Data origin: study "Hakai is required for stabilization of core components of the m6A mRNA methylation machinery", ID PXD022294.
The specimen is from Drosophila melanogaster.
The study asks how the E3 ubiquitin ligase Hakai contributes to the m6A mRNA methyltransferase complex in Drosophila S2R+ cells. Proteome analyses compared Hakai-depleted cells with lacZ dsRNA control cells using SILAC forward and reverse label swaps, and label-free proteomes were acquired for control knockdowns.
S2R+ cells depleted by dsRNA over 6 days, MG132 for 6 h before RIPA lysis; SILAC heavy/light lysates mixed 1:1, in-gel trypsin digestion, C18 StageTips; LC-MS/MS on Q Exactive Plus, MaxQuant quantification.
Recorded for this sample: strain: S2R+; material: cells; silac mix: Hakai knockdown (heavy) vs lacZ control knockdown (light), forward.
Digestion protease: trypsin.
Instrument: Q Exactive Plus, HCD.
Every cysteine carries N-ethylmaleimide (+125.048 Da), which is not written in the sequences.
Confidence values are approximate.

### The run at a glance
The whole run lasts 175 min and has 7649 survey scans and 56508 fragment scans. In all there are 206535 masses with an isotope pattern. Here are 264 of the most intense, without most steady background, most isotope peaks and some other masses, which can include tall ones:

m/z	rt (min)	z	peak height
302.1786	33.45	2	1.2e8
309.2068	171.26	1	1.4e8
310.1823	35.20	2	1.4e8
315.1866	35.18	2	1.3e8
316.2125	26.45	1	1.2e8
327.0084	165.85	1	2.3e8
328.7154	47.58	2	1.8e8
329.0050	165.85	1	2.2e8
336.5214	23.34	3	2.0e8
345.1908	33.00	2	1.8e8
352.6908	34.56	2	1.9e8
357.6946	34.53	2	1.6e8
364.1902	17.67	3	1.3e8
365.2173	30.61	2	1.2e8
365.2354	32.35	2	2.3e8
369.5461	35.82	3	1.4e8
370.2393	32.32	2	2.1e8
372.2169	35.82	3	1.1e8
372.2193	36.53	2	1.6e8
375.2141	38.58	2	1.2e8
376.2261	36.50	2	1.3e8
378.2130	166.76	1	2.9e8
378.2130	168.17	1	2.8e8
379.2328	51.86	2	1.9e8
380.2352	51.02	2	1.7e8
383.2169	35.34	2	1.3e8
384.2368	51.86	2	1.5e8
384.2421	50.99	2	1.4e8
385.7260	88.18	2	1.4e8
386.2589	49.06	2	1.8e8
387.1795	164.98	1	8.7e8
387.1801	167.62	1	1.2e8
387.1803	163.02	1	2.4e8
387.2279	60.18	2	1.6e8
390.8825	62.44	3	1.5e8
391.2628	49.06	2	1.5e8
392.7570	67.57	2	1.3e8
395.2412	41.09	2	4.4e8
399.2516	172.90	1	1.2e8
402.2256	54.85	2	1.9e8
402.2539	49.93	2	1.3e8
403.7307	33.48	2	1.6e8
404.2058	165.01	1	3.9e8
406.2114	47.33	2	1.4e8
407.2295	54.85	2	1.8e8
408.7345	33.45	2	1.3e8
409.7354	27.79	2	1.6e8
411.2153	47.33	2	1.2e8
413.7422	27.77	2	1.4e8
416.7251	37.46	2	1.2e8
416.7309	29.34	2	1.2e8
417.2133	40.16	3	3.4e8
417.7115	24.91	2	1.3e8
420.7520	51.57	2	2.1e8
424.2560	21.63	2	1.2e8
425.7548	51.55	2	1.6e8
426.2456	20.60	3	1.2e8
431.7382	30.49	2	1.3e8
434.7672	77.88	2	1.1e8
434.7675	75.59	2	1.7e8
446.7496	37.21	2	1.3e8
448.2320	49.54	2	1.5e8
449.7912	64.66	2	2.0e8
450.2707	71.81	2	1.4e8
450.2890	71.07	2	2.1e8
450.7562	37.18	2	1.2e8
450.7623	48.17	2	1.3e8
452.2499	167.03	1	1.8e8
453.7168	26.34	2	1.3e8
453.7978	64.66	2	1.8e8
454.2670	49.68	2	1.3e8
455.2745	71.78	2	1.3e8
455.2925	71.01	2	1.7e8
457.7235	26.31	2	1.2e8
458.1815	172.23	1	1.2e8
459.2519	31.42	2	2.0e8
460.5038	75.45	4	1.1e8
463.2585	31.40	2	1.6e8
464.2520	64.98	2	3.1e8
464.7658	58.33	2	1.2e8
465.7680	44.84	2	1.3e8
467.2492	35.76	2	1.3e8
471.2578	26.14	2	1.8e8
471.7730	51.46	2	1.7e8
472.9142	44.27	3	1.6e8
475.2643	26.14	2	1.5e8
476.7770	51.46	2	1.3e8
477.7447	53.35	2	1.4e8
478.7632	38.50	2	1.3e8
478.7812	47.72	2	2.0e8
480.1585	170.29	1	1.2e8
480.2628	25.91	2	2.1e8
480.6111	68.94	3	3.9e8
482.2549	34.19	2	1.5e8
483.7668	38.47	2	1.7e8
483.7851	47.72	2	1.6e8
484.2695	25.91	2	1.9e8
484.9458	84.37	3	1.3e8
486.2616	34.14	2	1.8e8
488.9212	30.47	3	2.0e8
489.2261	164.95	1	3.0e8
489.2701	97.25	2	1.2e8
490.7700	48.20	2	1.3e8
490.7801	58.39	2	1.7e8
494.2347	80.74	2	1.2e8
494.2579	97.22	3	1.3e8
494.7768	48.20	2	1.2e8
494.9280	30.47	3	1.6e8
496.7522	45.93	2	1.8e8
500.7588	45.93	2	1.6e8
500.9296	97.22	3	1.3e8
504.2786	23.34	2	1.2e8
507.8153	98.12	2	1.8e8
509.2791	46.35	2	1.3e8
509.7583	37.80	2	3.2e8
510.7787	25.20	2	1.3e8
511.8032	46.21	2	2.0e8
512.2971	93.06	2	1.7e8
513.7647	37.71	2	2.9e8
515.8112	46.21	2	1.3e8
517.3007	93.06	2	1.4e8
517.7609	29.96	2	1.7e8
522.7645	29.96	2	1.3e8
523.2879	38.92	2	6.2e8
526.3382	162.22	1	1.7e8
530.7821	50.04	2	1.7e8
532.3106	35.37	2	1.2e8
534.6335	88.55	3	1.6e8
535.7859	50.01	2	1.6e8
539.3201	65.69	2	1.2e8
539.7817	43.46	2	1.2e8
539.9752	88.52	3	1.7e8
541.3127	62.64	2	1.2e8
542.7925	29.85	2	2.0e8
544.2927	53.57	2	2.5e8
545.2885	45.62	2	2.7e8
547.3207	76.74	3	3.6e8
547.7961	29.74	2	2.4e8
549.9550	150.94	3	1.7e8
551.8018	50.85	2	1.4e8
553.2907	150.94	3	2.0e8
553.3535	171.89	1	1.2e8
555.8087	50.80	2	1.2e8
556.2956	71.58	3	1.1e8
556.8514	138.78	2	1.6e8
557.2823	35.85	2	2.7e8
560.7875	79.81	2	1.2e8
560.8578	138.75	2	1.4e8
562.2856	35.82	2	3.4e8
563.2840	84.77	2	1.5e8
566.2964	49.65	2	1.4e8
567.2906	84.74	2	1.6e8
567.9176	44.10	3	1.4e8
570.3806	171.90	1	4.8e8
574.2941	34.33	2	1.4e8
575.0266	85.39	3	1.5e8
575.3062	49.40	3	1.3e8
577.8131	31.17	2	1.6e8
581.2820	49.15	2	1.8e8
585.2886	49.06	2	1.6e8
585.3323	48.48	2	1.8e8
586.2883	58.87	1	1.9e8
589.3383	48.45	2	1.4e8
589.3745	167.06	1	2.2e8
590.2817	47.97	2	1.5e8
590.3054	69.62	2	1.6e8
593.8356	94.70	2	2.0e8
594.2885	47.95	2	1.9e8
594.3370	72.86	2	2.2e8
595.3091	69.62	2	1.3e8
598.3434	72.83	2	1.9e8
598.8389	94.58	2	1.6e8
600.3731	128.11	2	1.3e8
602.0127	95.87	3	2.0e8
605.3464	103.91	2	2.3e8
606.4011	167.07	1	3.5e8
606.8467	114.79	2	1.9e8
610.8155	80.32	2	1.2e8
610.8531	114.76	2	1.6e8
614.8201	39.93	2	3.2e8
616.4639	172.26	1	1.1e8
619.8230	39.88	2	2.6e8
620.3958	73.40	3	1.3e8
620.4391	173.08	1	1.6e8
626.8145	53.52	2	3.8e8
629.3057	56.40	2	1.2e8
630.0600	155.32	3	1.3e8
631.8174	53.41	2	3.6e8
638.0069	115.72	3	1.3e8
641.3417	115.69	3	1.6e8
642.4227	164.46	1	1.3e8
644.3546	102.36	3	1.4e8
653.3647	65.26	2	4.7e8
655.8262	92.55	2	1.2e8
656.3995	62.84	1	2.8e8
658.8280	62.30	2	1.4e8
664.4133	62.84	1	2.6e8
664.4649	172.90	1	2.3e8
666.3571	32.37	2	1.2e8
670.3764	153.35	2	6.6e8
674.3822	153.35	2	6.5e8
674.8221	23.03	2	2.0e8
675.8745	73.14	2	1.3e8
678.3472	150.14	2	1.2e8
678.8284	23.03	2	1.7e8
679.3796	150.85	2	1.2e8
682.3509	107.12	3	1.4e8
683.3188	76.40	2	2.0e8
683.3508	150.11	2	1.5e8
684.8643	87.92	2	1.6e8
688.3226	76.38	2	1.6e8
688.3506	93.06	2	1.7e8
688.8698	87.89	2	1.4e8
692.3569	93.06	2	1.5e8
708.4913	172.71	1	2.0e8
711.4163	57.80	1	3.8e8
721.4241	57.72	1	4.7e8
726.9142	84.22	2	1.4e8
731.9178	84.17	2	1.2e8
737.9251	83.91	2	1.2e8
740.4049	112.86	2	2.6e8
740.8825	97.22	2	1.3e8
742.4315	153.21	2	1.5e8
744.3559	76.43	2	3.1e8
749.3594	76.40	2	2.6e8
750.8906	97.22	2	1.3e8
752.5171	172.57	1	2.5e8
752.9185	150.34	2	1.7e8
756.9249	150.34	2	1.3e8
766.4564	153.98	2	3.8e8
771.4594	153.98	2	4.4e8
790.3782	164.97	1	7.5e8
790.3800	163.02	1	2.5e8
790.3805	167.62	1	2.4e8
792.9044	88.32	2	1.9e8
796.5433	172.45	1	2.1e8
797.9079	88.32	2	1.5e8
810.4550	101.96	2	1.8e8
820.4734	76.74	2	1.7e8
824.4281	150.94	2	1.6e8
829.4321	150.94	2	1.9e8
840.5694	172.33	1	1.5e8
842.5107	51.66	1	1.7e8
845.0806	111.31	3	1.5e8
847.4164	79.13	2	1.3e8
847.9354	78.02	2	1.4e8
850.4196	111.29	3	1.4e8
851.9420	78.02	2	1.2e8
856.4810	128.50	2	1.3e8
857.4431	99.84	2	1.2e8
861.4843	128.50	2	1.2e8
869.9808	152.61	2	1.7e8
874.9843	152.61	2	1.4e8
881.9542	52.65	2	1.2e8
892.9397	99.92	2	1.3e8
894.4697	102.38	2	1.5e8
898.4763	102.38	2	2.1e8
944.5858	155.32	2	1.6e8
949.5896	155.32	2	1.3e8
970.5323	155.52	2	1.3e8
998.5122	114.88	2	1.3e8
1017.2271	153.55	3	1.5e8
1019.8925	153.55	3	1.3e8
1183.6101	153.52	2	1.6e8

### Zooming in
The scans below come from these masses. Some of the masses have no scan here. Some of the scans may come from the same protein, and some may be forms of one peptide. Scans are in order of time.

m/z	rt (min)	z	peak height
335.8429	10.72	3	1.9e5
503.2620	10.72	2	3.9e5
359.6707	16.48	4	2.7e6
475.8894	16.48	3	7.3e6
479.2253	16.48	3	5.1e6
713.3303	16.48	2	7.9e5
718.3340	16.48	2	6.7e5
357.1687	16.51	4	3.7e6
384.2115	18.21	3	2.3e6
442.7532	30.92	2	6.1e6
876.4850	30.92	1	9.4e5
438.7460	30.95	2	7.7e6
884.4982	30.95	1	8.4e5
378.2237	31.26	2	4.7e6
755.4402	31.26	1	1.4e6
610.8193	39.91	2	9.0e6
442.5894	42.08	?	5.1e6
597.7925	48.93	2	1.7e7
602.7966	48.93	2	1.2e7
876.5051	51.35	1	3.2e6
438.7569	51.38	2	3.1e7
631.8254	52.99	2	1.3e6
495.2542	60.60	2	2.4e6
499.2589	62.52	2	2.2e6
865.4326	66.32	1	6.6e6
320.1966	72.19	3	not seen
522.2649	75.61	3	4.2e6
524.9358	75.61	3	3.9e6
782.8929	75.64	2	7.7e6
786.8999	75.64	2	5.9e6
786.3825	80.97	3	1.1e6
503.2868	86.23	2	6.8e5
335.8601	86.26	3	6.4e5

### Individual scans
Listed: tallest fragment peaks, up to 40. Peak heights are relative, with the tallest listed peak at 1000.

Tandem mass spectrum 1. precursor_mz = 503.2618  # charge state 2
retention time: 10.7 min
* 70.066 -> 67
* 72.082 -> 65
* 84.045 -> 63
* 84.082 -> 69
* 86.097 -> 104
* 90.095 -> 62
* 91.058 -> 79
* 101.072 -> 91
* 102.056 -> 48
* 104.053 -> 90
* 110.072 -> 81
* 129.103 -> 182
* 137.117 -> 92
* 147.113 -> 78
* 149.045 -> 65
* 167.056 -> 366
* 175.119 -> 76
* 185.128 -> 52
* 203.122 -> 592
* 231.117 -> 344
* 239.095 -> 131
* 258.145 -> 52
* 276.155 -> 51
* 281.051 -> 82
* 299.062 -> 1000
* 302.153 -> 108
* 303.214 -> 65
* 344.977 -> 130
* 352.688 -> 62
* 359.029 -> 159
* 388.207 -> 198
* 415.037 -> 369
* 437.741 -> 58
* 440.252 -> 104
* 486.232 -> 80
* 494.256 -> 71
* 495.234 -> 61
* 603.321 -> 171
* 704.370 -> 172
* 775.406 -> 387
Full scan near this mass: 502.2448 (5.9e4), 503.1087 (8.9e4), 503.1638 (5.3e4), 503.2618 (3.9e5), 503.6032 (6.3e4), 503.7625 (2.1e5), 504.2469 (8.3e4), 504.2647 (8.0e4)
Fragment annotation: 147.113 y1, 303.214 y2, 603.321 y6, 704.370 y7, 352.688 y7^2+, 775.406 y8, 388.207 y8^2+, 437.741 y9^2+, 231.117 b2, 302.153 b3, 129.103 y1-18, 203.122 a2, 494.256 precursor-18^2+, 72.082 imm V, 84.082 imm K-17, 104.053 imm M
Hits: {"MVATGGADRK": 0.99}
From: Autophagy-related 16, isoform F (Atg16, B7Z0R7)

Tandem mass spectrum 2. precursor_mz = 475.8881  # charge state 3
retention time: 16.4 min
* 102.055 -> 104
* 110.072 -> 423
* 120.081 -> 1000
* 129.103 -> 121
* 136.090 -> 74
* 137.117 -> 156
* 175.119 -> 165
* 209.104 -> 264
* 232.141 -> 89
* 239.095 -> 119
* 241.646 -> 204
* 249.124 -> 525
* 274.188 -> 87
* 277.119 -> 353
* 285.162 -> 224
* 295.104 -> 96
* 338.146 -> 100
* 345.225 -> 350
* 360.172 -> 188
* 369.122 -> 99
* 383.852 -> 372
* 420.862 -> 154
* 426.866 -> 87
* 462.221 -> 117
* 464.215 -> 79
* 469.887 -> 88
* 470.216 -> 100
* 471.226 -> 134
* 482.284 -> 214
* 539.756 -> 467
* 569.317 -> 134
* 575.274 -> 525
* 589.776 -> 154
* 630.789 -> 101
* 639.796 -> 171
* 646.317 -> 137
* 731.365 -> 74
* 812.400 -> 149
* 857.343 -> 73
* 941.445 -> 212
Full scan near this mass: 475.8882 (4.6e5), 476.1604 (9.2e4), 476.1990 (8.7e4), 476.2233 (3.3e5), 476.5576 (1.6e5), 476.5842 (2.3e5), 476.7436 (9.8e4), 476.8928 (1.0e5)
Fragment annotation: 175.119 y1, 274.188 y2, 345.225 y3, 482.284 y4, 241.646 y4^2+, 569.317 y5, 285.162 y5^2+, 812.400 y7, 941.445 y8, 471.226 y8^2+, 539.756 y9^2+, 360.172 y9^3+, 575.274 y10^2+, 383.852 y10^3+, 639.796 y11^2+, 426.866 y11^3+, 277.119 b2, 857.343 b7, 462.221 y8-18^2+, 630.789 y11-18^2+, 249.124 a2, 469.887 precursor-18^3+, 470.216 precursor-17^3+, 209.104 internal AH, 338.146 internal EAH, 102.055 imm E, 110.072 imm H, 120.081 imm F
Hits: {"FEAHENESHAVR": 0.99}
From: Autophagy-related 16, isoform F (Atg16, B7Z0R7)

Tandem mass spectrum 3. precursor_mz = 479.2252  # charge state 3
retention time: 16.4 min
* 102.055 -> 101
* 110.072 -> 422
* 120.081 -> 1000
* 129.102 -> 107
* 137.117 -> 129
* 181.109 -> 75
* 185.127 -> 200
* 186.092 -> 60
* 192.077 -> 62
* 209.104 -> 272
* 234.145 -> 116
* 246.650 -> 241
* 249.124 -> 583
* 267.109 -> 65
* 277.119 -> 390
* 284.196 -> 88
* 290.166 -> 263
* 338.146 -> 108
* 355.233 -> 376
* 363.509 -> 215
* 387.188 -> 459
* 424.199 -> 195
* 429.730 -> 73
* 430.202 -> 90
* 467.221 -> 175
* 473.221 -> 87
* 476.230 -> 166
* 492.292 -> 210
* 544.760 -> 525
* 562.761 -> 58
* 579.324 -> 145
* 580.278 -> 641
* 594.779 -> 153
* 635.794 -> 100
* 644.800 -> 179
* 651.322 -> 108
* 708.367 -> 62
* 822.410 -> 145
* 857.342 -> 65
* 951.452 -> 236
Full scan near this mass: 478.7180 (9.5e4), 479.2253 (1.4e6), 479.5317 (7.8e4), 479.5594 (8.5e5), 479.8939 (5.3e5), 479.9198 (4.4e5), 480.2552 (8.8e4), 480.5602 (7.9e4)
Relative to scan 2, this peptide measures about 10.01 Da heavier. The peaks in common include scan 2's b2 and b7. Shifted by that mass, divided by the ion's charge: scan 2's y1 to 185.127, y2 to 284.196, y3 to 355.233, y4 to 492.292, y4^2+ to 246.650.
Fragment annotation: 185.127 y1, 284.196 y2, 355.233 y3, 492.292 y4, 246.650 y4^2+, 579.324 y5, 290.166 y5^2+, 708.367 y6, 822.410 y7, 951.452 y8, 476.230 y8^2+, 544.760 y9^2+, 363.509 y9^3+, 580.278 y10^2+, 387.188 y10^3+, 644.800 y11^2+, 430.202 y11^3+, 277.119 b2, 857.342 b7, 467.221 y8-18^2+, 635.794 y11-18^2+, 249.124 a2, 473.221 precursor-18^3+, 181.109 internal AH-28, 209.104 internal AH, 267.109 internal HE, 338.146 internal EAH, 102.055 imm E, 110.072 imm H, 120.081 imm F
Hits: {"FEAHENESHAVR(+10.01)": 0.99}
From: Autophagy-related 16, isoform F (Atg16, B7Z0R7)

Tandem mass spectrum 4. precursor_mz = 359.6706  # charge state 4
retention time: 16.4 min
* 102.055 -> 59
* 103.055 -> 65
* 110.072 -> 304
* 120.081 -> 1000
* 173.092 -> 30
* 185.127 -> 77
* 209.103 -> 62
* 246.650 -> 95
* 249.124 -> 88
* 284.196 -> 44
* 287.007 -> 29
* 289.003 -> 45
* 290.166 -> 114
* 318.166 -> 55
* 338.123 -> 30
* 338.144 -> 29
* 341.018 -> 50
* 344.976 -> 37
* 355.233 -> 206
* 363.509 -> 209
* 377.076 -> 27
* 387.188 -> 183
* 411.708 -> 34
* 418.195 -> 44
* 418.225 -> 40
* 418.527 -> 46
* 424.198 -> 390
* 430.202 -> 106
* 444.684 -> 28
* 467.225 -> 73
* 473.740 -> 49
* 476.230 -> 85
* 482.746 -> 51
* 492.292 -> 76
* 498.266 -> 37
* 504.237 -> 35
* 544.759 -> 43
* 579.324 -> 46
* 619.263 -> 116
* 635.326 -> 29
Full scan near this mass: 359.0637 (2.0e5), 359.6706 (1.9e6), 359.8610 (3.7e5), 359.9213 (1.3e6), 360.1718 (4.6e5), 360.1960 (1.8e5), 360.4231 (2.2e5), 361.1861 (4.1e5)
Same neutral mass as scan 3, at another charge and at about the same time. Recurring here: that scan's y4^2+, y5, y5^2+, y8^2+, y9^2+, y9^3+, y10^3+ and y11^3+.
Fragment annotation: 185.127 y1, 284.196 y2, 355.233 y3, 492.292 y4, 246.650 y4^2+, 579.324 y5, 290.166 y5^2+, 411.708 y7^2+, 476.230 y8^2+, 544.759 y9^2+, 363.509 y9^3+, 387.188 y10^3+, 430.202 y11^3+, 467.225 y8-18^2+, 249.124 a2, 209.103 internal AH, 338.144 internal EAH, 102.055 imm E, 110.072 imm H, 120.081 imm F
Hits: {"FEAHENESHAVR(+10.01)": 0.99}
From: Autophagy-related 16, isoform F (Atg16, B7Z0R7)

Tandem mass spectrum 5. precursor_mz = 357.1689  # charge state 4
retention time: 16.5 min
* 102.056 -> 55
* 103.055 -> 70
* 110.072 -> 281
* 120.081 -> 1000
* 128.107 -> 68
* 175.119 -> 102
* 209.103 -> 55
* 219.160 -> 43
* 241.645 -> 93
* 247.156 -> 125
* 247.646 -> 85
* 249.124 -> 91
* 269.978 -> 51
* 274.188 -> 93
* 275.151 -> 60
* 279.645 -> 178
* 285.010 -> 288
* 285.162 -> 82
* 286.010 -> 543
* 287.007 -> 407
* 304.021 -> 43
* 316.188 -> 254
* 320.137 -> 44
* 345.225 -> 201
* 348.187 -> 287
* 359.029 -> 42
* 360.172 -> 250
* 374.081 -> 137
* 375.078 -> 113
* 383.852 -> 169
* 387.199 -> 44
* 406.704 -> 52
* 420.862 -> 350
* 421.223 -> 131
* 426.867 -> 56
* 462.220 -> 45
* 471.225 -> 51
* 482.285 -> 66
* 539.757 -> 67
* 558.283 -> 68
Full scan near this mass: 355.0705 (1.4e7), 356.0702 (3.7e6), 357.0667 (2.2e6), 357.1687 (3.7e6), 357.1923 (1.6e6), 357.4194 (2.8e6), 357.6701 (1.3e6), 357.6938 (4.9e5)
The same neutral mass as scan 2, at another charge and at about the same time. Shared peaks include scan 2's y4, y4^2+, y5^2+, y8^2+, y9^2+, y9^3+, y10^3+ and y11^3+.
Fragment annotation: 175.119 y1, 274.188 y2, 345.225 y3, 482.285 y4, 241.645 y4^2+, 285.162 y5^2+, 406.704 y7^2+, 471.225 y8^2+, 539.757 y9^2+, 360.172 y9^3+, 383.852 y10^3+, 426.867 y11^3+, 462.220 y8-18^2+, 249.124 a2, 209.103 internal AH, 102.056 imm E, 110.072 imm H, 120.081 imm F
Hits: {"FEAHENESHAVR": 0.99}
From: Autophagy-related 16, isoform F (Atg16, B7Z0R7)

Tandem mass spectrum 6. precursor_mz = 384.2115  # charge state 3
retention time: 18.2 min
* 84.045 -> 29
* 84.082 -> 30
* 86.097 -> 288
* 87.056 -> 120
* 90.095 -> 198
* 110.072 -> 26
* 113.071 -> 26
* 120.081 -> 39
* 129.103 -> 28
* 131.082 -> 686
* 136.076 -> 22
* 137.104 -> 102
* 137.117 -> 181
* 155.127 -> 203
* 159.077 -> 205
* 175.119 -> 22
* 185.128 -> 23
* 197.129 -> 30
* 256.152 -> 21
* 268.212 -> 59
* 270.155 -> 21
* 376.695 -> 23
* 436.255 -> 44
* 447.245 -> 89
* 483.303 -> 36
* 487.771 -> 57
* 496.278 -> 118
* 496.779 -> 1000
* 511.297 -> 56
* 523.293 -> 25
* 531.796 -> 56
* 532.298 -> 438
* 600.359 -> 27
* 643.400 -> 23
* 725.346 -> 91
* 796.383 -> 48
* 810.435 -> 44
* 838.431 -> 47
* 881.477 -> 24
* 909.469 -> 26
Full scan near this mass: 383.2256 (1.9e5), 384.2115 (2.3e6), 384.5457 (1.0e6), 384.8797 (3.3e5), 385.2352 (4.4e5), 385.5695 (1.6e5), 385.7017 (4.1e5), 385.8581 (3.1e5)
Fragment annotation: none
Hits: unidentified

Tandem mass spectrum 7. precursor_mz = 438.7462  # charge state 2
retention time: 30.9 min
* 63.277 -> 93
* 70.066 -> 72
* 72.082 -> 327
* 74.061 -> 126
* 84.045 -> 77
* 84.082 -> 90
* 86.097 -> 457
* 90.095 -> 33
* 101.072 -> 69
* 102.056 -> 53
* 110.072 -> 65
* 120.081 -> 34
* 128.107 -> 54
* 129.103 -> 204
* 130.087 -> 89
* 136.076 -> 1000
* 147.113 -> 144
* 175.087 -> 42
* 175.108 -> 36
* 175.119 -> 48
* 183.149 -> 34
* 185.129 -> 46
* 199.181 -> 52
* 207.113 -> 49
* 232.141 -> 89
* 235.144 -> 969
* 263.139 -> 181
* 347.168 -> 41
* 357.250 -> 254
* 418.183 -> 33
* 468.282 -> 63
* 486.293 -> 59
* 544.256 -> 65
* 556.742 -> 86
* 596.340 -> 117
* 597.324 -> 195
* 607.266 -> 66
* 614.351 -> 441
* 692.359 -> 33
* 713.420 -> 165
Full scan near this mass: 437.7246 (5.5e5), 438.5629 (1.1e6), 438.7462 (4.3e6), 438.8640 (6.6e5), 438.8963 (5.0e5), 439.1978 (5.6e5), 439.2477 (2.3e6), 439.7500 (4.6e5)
Fragment annotation: 147.113 y1, 357.250 y3, 486.293 y4, 614.351 y5, 713.420 y6, 263.139 b2, 129.103 y1-18, 130.087 y1-17, 468.282 y4-18, 596.340 y5-18, 597.324 y5-17, 235.144 a2, 70.066 imm P, 72.082 imm V, 84.045 imm E-18, 84.082 imm K-17, 86.097 imm L/I, 101.072 imm Q, 102.056 imm E, 136.076 imm Y
Hits: {"YVQEPIK": 0.99}
From: Autophagy-related 16, isoform F (Atg16, B7Z0R7)

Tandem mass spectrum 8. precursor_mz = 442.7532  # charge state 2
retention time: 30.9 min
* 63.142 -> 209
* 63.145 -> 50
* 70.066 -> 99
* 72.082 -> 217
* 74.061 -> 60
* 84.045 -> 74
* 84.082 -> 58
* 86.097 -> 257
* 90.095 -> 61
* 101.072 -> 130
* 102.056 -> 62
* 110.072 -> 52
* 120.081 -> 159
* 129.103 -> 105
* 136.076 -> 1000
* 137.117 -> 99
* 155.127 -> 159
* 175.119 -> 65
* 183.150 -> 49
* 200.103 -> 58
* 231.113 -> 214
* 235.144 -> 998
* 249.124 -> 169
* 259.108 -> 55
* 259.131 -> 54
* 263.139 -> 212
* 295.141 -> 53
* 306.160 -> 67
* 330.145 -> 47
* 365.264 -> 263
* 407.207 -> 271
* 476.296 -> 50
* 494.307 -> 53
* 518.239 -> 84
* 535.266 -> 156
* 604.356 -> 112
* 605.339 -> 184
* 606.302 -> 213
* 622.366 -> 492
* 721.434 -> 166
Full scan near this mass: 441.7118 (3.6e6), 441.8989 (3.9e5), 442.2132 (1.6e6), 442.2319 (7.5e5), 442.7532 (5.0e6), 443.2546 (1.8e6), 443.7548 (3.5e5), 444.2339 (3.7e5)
Against scan 7, this peptide measures about 8.01 Da heavier. Recurring here: that scan's b2. Moved by the same mass: scan 7's y1 to 155.127, y3 to 365.264, y4 to 494.307, y5 to 622.366, y6 to 721.434.
Fragment annotation: 155.127 y1, 365.264 y3, 494.307 y4, 622.366 y5, 721.434 y6, 263.139 b2, 137.117 y1-18, 476.296 y4-18, 604.356 y5-18, 605.339 y5-17, 235.144 a2, 70.066 imm P, 72.082 imm V, 84.045 imm E-18, 86.097 imm L/I, 101.072 imm Q, 102.056 imm E, 136.076 imm Y
Hits: {"YVQEPIK(+8.01)": 0.99}
From: Autophagy-related 16, isoform F (Atg16, B7Z0R7)

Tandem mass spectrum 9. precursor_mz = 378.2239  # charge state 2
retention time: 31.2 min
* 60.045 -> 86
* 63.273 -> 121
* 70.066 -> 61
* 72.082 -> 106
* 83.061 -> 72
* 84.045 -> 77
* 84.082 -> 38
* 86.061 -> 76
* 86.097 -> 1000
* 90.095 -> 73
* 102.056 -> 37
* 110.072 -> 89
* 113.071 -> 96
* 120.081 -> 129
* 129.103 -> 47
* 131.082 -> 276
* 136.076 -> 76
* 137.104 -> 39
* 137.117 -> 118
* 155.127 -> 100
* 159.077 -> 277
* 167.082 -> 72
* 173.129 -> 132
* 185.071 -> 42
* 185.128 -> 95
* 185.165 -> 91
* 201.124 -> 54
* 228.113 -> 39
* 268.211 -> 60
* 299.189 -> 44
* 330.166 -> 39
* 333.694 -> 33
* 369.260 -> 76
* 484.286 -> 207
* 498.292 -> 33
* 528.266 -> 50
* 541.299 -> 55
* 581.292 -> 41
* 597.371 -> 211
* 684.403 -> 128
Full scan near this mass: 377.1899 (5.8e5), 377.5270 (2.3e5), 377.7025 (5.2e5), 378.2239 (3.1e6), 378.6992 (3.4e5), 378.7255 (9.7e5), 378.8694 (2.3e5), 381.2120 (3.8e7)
Fragment annotation: 155.127 y1, 268.211 y2, 369.260 y3, 484.286 y4, 597.371 y5, 299.189 y5^2+, 684.403 y6, 159.077 b2, 137.117 y1-18, 131.082 a2, 173.129 internal SI-28, 201.124 internal SI, 330.166 internal IDT, 60.045 imm S, 86.097 imm L/I
Hits: {"ASIDTLK(+8.01)": 0.99}
From: Autophagy-related 16, isoform F (Atg16, B7Z0R7)

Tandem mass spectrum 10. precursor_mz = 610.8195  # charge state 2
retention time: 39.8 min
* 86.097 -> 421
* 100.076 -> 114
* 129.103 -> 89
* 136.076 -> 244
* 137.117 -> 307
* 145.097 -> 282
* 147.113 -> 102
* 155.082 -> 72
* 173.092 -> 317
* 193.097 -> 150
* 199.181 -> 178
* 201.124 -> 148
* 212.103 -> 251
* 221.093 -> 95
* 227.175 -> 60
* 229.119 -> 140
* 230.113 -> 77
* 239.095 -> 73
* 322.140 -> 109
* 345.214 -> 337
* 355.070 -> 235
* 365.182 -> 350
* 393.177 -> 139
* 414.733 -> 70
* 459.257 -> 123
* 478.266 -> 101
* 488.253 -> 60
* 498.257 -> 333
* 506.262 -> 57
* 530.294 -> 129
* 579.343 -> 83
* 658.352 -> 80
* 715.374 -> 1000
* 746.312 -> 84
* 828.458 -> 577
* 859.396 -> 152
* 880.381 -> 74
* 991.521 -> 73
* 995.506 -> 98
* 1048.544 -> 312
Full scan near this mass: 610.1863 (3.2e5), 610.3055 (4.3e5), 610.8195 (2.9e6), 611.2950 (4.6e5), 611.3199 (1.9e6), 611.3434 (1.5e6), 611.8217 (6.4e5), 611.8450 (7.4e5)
Fragment annotation: 147.113 y1, 345.214 y3, 459.257 y4, 530.294 y5, 658.352 y6, 715.374 y7, 828.458 y8, 414.733 y8^2+, 991.521 y9, 1048.544 y10, 173.092 b2, 230.113 b3, 393.177 b4, 506.262 b5, 129.103 y1-18, 155.082 b2-18, 212.103 b3-18, 488.253 b5-18, 859.396 b9-17, 145.097 a2, 365.182 a4, 478.266 a5, 193.097 internal GY-28, 221.093 internal GY, 322.140 internal TGY, 86.097 imm L/I, 136.076 imm Y
Hits: {"ATGYLGQANPTK": 0.99}
From: Autophagy-related 16, isoform F (Atg16, B7Z0R7)

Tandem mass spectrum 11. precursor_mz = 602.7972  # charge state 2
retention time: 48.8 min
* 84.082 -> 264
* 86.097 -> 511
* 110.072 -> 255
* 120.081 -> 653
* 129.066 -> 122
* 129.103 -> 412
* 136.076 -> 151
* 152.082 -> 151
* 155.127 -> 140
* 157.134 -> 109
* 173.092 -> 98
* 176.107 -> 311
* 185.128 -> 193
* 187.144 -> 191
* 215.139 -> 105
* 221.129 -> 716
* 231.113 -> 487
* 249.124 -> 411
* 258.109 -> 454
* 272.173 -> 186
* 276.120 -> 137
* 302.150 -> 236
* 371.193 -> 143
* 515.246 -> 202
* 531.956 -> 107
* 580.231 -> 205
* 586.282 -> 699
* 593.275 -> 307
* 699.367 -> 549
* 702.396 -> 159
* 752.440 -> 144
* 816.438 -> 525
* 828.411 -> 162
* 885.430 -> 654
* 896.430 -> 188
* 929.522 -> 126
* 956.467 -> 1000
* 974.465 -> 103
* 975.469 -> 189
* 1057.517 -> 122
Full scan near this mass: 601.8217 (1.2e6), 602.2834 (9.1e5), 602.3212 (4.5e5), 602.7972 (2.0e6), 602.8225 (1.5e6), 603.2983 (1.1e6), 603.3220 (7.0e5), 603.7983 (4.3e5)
Fragment annotation: 185.128 y1, 515.246 y4, 586.282 y5, 699.367 y6, 828.411 y7, 885.430 y8, 956.467 y9, 1057.517 y10, 249.124 b2, 231.113 b2-18, 302.150 b3-18, 221.129 a2, 129.066 internal AG, 173.092 internal TA, 258.109 internal AGE, 371.193 internal AGEI, 86.097 imm L/I, 120.081 imm F
Hits: {"FTAGEIAENSR(+10.01)": 0.99}
From: Autophagy-related 16, isoform F (Atg16, B7Z0R7)

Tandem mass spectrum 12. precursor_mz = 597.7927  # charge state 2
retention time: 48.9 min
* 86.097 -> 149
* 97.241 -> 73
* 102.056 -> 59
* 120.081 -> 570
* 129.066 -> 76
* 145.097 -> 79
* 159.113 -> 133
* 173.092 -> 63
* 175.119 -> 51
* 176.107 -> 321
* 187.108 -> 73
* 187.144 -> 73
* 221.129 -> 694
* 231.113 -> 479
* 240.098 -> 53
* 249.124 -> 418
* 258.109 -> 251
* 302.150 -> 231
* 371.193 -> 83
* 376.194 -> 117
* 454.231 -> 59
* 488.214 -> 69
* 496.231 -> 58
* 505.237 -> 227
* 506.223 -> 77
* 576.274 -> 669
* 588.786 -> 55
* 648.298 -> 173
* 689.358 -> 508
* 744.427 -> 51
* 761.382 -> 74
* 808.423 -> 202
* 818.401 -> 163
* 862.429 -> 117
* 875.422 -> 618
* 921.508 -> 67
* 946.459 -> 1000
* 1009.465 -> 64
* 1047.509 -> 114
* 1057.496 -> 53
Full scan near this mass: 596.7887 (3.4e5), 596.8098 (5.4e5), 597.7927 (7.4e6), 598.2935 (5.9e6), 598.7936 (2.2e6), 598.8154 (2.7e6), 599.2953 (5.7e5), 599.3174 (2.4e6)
Compared with scan 11, this peptide measures about 10.01 Da lighter. Shared peaks include scan 11's b2. Shifted by that mass: that scan's y1 to 175.119, y4 to 505.237, y5 to 576.274, y6 to 689.358, y7 to 818.401.
Fragment annotation: 175.119 y1, 376.194 y3, 505.237 y4, 576.274 y5, 689.358 y6, 818.401 y7, 875.422 y8, 946.459 y9, 1047.509 y10, 249.124 b2, 506.223 b5, 231.113 b2-18, 302.150 b3-18, 488.214 b5-18, 221.129 a2, 588.786 precursor-18^2+, 129.066 internal AG, 145.097 internal TA-28, 173.092 internal TA, 240.098 internal AGE-18, 258.109 internal AGE, 371.193 internal AGEI, 86.097 imm L/I, 102.056 imm E, 120.081 imm F
Hits: {"FTAGEIAENSR": 0.99}
From: Autophagy-related 16, isoform F (Atg16, B7Z0R7)

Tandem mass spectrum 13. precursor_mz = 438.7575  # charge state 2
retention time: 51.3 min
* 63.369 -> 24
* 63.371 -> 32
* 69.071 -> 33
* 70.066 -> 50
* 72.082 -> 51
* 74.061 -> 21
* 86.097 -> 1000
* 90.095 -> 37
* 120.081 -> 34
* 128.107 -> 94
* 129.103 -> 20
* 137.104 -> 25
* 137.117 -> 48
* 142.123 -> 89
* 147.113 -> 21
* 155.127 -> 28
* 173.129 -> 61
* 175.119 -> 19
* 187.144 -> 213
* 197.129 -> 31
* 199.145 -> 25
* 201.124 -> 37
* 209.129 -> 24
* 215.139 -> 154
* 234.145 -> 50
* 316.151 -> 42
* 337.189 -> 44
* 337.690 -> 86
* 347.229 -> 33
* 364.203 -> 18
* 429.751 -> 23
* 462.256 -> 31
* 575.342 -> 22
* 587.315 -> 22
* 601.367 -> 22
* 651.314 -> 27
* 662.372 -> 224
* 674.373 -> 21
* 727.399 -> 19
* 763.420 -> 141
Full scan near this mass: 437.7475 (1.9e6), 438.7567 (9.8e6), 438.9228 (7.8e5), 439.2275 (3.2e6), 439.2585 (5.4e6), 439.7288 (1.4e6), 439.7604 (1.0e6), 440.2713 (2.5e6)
Fragment annotation: 147.113 y1, 234.145 y2, 347.229 y3, 462.256 y4, 575.342 y5, 662.372 y6, 763.420 y7, 215.139 b2, 129.103 y1-18, 197.129 b2-18, 187.144 a2, 429.751 precursor-18^2+, 173.129 internal SL-28, 201.124 internal SL, 316.151 internal SLD, 74.061 imm T, 86.097 imm L/I
Hits: {"ITSLDLSK": 0.99}
From: Autophagy-related 16, isoform F (Atg16, B7Z0R7)

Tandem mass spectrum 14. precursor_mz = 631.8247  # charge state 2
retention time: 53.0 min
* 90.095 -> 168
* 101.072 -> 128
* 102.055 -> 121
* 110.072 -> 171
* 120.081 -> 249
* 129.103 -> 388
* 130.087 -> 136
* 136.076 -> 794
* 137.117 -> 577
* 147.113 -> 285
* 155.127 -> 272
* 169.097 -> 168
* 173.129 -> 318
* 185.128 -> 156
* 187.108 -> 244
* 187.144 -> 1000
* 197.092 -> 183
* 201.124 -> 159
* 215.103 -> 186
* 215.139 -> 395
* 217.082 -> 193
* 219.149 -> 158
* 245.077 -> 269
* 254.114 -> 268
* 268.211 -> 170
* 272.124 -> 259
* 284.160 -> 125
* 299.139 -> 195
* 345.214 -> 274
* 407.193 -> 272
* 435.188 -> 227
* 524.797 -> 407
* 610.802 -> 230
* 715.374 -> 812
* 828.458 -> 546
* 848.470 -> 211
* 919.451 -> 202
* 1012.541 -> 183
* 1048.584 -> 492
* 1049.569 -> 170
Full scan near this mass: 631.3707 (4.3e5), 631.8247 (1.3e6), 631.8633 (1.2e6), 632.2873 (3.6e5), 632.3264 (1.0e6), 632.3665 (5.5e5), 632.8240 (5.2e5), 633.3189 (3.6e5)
Compared with scan 10, this peptide measures about 42.01 Da heavier. Recurring here: that scan's y1, y3, y7 and y8. Moved by the same mass: that scan's b2 to 215.103, b3 to 272.124, b4 to 435.188.
Fragment annotation: 147.113 y1, 345.214 y3, 715.374 y7, 828.458 y8, 215.103 b2, 272.124 b3, 435.188 b4, 129.103 y1-18, 130.087 y1-17, 197.092 b2-18, 254.114 b3-18, 187.108 a2, 407.193 a4, 101.072 imm Q, 136.076 imm Y
Hits: {"(+42.01)-ATGYLGQANPTK": 0.85}
From: Autophagy-related 16, isoform F (Atg16, B7Z0R7)

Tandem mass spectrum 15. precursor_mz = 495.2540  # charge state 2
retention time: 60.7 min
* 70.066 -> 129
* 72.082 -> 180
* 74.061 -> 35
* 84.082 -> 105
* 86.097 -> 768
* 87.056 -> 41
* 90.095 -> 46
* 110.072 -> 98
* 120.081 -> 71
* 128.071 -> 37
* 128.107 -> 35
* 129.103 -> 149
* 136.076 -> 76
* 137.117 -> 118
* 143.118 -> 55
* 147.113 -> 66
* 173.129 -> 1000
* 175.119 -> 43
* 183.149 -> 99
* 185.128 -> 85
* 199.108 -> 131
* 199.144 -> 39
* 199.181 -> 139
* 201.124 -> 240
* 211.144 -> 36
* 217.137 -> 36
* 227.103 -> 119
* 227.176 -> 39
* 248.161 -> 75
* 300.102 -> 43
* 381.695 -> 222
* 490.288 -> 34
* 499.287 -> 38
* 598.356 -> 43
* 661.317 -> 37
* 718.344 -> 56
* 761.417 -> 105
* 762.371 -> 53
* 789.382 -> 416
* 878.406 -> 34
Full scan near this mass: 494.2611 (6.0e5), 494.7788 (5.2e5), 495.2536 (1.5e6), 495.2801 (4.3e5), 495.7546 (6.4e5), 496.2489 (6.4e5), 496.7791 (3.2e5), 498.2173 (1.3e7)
Fragment annotation: 147.113 y1, 248.161 y2, 490.288 y4, 718.344 y5, 789.382 y6, 201.124 b2, 129.103 y1-18, 173.129 a2, 185.128 internal IA, 300.102 internal AC, 74.061 imm T, 84.082 imm K-17, 86.097 imm L/I
Hits: {"SIACIETK": 0.99}
From: Autophagy-related 16, isoform F (Atg16, B7Z0R7)

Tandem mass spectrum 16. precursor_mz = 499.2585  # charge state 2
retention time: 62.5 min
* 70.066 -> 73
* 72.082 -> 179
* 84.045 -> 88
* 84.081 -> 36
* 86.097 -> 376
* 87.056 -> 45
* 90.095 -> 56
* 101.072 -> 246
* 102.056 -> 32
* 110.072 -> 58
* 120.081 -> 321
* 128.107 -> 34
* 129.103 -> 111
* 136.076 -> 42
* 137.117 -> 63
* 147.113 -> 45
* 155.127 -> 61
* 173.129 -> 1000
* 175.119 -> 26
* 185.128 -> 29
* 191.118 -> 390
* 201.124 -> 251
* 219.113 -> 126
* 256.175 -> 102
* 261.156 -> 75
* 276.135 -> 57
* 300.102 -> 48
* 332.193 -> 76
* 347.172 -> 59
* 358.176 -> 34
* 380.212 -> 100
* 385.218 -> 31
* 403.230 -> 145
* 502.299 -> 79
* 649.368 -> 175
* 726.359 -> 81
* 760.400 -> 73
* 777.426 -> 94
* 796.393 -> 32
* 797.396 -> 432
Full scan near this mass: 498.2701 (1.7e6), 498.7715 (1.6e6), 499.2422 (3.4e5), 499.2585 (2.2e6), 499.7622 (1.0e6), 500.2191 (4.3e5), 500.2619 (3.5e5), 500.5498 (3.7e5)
Against scan 15, the neutral mass is about 8.01 Da heavier. Recurring here: that scan's b2. Moved by the same mass: that scan's y1 to 155.127, y2 to 256.175, y5 to 726.359, y6 to 797.396.
Fragment annotation: 155.127 y1, 256.175 y2, 385.218 y3, 726.359 y5, 797.396 y6, 201.124 b2, 137.117 y1-18, 173.129 a2, 185.128 internal IA, 300.102 internal AC, 84.045 imm E-18, 86.097 imm L/I, 102.056 imm E
Hits: {"SIACIETK(+8.01)": 0.99}
From: Autophagy-related 16, isoform F (Atg16, B7Z0R7)

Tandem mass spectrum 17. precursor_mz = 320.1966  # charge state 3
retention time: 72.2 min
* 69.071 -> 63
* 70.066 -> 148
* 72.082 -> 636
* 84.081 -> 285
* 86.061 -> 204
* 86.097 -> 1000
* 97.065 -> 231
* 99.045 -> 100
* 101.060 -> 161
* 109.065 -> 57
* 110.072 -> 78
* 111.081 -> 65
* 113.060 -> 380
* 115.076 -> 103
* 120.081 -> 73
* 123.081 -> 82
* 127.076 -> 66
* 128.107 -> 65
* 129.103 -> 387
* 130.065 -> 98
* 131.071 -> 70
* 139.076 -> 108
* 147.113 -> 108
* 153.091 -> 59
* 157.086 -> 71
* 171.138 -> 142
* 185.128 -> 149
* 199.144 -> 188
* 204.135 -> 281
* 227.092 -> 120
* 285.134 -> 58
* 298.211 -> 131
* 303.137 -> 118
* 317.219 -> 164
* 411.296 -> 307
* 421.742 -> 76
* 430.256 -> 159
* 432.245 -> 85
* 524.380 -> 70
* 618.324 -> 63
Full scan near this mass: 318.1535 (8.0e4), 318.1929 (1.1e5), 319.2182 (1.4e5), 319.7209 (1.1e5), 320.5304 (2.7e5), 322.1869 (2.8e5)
Fragment annotation: 147.113 y1, 204.135 y2, 317.219 y3, 432.245 y4, 618.324 y5, 430.256 y7^2+, 129.103 y1-18, 421.742 y7-17^2+, 72.082 imm V, 84.081 imm K-17, 86.097 imm L/I
Hits: {"VKLWDIGK": 0.99}
From: Autophagy-related 16, isoform F (Atg16, B7Z0R7)

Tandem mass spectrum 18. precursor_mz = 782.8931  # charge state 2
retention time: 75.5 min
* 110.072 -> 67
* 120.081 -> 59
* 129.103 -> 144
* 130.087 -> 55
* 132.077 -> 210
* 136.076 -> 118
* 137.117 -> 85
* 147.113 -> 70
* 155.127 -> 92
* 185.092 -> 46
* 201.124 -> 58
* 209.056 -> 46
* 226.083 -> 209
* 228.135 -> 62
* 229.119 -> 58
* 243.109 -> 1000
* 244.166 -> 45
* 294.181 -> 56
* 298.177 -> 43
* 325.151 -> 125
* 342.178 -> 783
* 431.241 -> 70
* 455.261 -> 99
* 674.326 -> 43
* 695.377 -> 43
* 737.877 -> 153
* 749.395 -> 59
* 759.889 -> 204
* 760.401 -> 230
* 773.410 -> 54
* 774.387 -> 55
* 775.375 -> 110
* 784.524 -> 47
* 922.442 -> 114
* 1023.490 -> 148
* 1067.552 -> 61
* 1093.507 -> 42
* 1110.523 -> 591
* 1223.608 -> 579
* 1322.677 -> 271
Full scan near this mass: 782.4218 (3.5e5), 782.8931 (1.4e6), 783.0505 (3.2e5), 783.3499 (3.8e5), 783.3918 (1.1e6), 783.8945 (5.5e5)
Fragment annotation: 147.113 y1, 294.181 y2, 431.241 y3, 674.326 y5, 775.375 y6, 922.442 y7, 1023.490 y8, 1110.523 y9, 1223.608 y10, 1322.677 y11, 243.109 b2, 342.178 b3, 455.261 b4, 129.103 y1-18, 130.087 y1-17, 1093.507 y9-17, 226.083 b2-17, 325.151 b3-17, 201.124 internal IS, 228.135 internal QV, 110.072 imm H, 120.081 imm F
Hits: {"NQVISTFTNEHFK": 0.99}
From: Autophagy-related 16, isoform F (Atg16, B7Z0R7)

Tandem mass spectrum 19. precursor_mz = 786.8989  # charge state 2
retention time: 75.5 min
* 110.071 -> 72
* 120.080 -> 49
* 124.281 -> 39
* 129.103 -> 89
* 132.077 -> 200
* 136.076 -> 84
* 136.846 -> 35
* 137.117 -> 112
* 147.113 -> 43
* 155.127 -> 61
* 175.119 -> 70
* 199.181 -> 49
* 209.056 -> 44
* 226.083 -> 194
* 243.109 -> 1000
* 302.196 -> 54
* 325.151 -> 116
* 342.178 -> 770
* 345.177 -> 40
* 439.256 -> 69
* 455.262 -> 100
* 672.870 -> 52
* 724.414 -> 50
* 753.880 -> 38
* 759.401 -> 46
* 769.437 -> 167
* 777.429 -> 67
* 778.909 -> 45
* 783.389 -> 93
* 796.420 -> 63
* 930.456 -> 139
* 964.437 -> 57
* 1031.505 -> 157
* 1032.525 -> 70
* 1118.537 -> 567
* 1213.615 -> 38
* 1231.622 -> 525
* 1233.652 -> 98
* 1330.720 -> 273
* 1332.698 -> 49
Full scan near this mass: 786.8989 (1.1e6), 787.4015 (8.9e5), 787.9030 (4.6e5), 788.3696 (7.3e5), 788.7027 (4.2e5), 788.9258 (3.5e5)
Compared with scan 18, the neutral mass is about 8.01 Da heavier. Recurring here: that scan's b2, b3 and b4. Moved by the same mass: that scan's y1 to 155.127, y2 to 302.196, y3 to 439.256, y6 to 783.389, y7 to 930.456.
Fragment annotation: 155.127 y1, 302.196 y2, 439.256 y3, 783.389 y6, 930.456 y7, 1031.505 y8, 1118.537 y9, 1231.622 y10, 243.109 b2, 342.178 b3, 455.262 b4, 137.117 y1-18, 1213.615 y10-18, 226.083 b2-17, 325.151 b3-17, 110.071 imm H, 120.080 imm F
Hits: {"NQVISTFTNEHFK(+8.01)": 0.99}
From: Autophagy-related 16, isoform F (Atg16, B7Z0R7)

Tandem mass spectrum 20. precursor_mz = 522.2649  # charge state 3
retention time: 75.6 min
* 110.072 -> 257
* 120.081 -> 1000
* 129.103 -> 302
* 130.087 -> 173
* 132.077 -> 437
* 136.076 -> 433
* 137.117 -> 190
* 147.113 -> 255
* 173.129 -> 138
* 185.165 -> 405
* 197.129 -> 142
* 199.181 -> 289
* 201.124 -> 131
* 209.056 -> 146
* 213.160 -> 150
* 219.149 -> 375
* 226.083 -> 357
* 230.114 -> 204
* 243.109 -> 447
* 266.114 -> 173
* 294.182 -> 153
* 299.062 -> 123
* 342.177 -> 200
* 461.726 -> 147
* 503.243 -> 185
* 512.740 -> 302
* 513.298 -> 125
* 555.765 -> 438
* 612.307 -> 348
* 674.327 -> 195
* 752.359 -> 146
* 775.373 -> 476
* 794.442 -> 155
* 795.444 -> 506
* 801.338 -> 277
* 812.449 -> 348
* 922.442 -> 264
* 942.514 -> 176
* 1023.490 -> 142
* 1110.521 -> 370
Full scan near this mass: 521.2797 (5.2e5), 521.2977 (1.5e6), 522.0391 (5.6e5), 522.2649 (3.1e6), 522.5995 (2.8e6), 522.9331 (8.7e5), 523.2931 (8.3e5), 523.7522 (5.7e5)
Same neutral mass as scan 18, at another charge and at about the same time. Recurring here: that scan's b3, y1, y2, y5, y6, y7, y8 and y9.
Fragment annotation: 147.113 y1, 294.182 y2, 674.327 y5, 775.373 y6, 922.442 y7, 461.726 y7^2+, 1023.490 y8, 1110.521 y9, 555.765 y9^2+, 612.307 y10^2+, 243.109 b2, 342.177 b3, 129.103 y1-18, 130.087 y1-17, 503.243 y8-18^2+, 226.083 b2-17, 173.129 internal IS-28, 185.165 internal VI-28, 201.124 internal IS, 213.160 internal VI, 110.072 imm H, 120.081 imm F
Hits: {"NQVISTFTNEHFK": 0.99}
From: Autophagy-related 16, isoform F (Atg16, B7Z0R7)

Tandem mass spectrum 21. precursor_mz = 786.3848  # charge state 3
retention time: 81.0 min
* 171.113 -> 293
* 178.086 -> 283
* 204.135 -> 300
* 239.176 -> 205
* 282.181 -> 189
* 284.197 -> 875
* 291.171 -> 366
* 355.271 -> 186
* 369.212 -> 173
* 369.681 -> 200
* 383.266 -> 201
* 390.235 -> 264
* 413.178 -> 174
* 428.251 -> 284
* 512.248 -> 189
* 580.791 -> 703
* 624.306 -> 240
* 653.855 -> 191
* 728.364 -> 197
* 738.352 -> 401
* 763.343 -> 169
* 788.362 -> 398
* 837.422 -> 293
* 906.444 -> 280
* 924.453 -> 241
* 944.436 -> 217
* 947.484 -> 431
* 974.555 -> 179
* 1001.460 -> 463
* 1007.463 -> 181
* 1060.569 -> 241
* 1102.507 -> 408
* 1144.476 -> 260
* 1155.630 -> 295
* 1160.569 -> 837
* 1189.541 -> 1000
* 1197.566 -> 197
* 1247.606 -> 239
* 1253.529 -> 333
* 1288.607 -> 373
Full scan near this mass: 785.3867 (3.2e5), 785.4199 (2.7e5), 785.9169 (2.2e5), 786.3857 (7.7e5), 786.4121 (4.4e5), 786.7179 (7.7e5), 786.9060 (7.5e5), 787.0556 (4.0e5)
Fragment annotation: 204.135 y2, 390.235 y4, 1160.569 y11, 580.791 y11^2+, 1247.606 y12, 624.306 y12^2+, 738.352 b8, 369.681 b8^2+, 837.422 b9, 924.453 b10, 1197.566 b12, 906.444 b10-18, 413.178 internal SPNN
Hits: {"GHSTAVNAVSWSPNNNM(+15.99)LASVGK": 0.90}
From: Autophagy-related 16, isoform F (Atg16, B7Z0R7)

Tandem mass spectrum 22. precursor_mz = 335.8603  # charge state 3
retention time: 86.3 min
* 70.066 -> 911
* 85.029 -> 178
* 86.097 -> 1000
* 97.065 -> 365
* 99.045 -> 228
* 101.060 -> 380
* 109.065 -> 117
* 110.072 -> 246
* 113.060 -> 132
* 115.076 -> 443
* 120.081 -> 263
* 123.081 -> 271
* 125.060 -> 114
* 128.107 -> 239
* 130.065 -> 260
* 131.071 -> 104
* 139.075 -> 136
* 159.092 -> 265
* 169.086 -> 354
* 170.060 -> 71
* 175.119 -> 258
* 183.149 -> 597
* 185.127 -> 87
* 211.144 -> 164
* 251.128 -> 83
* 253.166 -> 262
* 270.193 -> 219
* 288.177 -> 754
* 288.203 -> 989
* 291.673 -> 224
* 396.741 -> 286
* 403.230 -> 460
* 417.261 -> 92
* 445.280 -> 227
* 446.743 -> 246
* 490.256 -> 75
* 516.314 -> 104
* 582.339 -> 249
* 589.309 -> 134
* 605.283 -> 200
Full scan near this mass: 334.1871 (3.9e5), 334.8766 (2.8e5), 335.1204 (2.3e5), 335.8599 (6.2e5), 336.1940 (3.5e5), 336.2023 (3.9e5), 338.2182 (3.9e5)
Fragment annotation: 175.119 y1, 288.203 y2, 403.230 y3, 589.309 y4, 446.743 y6^2+, 270.193 b2, 417.261 b3, 253.166 b2-17, 490.256 internal RFW, 605.283 internal RFWD, 86.097 imm L/I, 120.081 imm F, 159.092 imm W
Hits: {"IRFWDIR": 0.99}
From: Autophagy-related 16, isoform F (Atg16, B7Z0R7)

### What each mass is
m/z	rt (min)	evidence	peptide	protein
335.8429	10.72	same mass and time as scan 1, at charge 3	MVATGGADRK	Atg16
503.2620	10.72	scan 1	MVATGGADRK	Atg16
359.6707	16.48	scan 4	FEAHENESHAVR(+10.01)	Atg16
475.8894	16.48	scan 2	FEAHENESHAVR	Atg16
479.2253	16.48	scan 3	FEAHENESHAVR(+10.01)	Atg16
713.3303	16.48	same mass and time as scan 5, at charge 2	FEAHENESHAVR	Atg16
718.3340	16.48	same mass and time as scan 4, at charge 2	FEAHENESHAVR(+10.01)	Atg16
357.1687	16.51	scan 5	FEAHENESHAVR	Atg16
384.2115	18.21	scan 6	unknown	-
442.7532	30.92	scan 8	YVQEPIK(+8.01)	Atg16
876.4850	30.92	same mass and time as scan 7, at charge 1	YVQEPIK	Atg16
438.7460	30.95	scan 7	YVQEPIK	Atg16
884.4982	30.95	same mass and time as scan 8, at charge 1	YVQEPIK(+8.01)	Atg16
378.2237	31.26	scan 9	ASIDTLK(+8.01)	Atg16
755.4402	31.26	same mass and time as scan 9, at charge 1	ASIDTLK(+8.01)	Atg16
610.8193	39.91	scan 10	ATGYLGQANPTK	Atg16
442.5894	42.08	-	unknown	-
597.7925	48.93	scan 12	FTAGEIAENSR	Atg16
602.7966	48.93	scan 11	FTAGEIAENSR(+10.01)	Atg16
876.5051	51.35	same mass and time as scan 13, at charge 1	ITSLDLSK	Atg16
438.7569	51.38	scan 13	ITSLDLSK	Atg16
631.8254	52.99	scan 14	(+42.01)-ATGYLGQANPTK	Atg16
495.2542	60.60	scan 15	SIACIETK	Atg16
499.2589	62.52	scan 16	SIACIETK(+8.01)	Atg16
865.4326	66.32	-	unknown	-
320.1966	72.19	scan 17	VKLWDIGK	Atg16
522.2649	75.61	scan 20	NQVISTFTNEHFK	Atg16
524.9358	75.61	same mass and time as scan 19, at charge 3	NQVISTFTNEHFK(+8.01)	Atg16
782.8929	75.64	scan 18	NQVISTFTNEHFK	Atg16
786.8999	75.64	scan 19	NQVISTFTNEHFK(+8.01)	Atg16
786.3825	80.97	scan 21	GHSTAVNAVSWSPNNNM(+15.99)LASVGK	Atg16
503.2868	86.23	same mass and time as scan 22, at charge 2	IRFWDIR	Atg16
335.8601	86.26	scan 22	IRFWDIR	Atg16

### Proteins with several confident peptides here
- Scans 1, 2, 3, 4, 5, 7, 8, 9, 10, 11, 12, 13, 14, 15, 16, 17, 18, 19, 20, 21 and 22: 12 peptides of Autophagy-related 16, isoform F (Atg16, B7Z0R7). These scans cover residues 288-317, 322-333, 340-357, 420-426, 443-450, 478-484, 498-505, 527-539 and 580-602 of its 612 residues.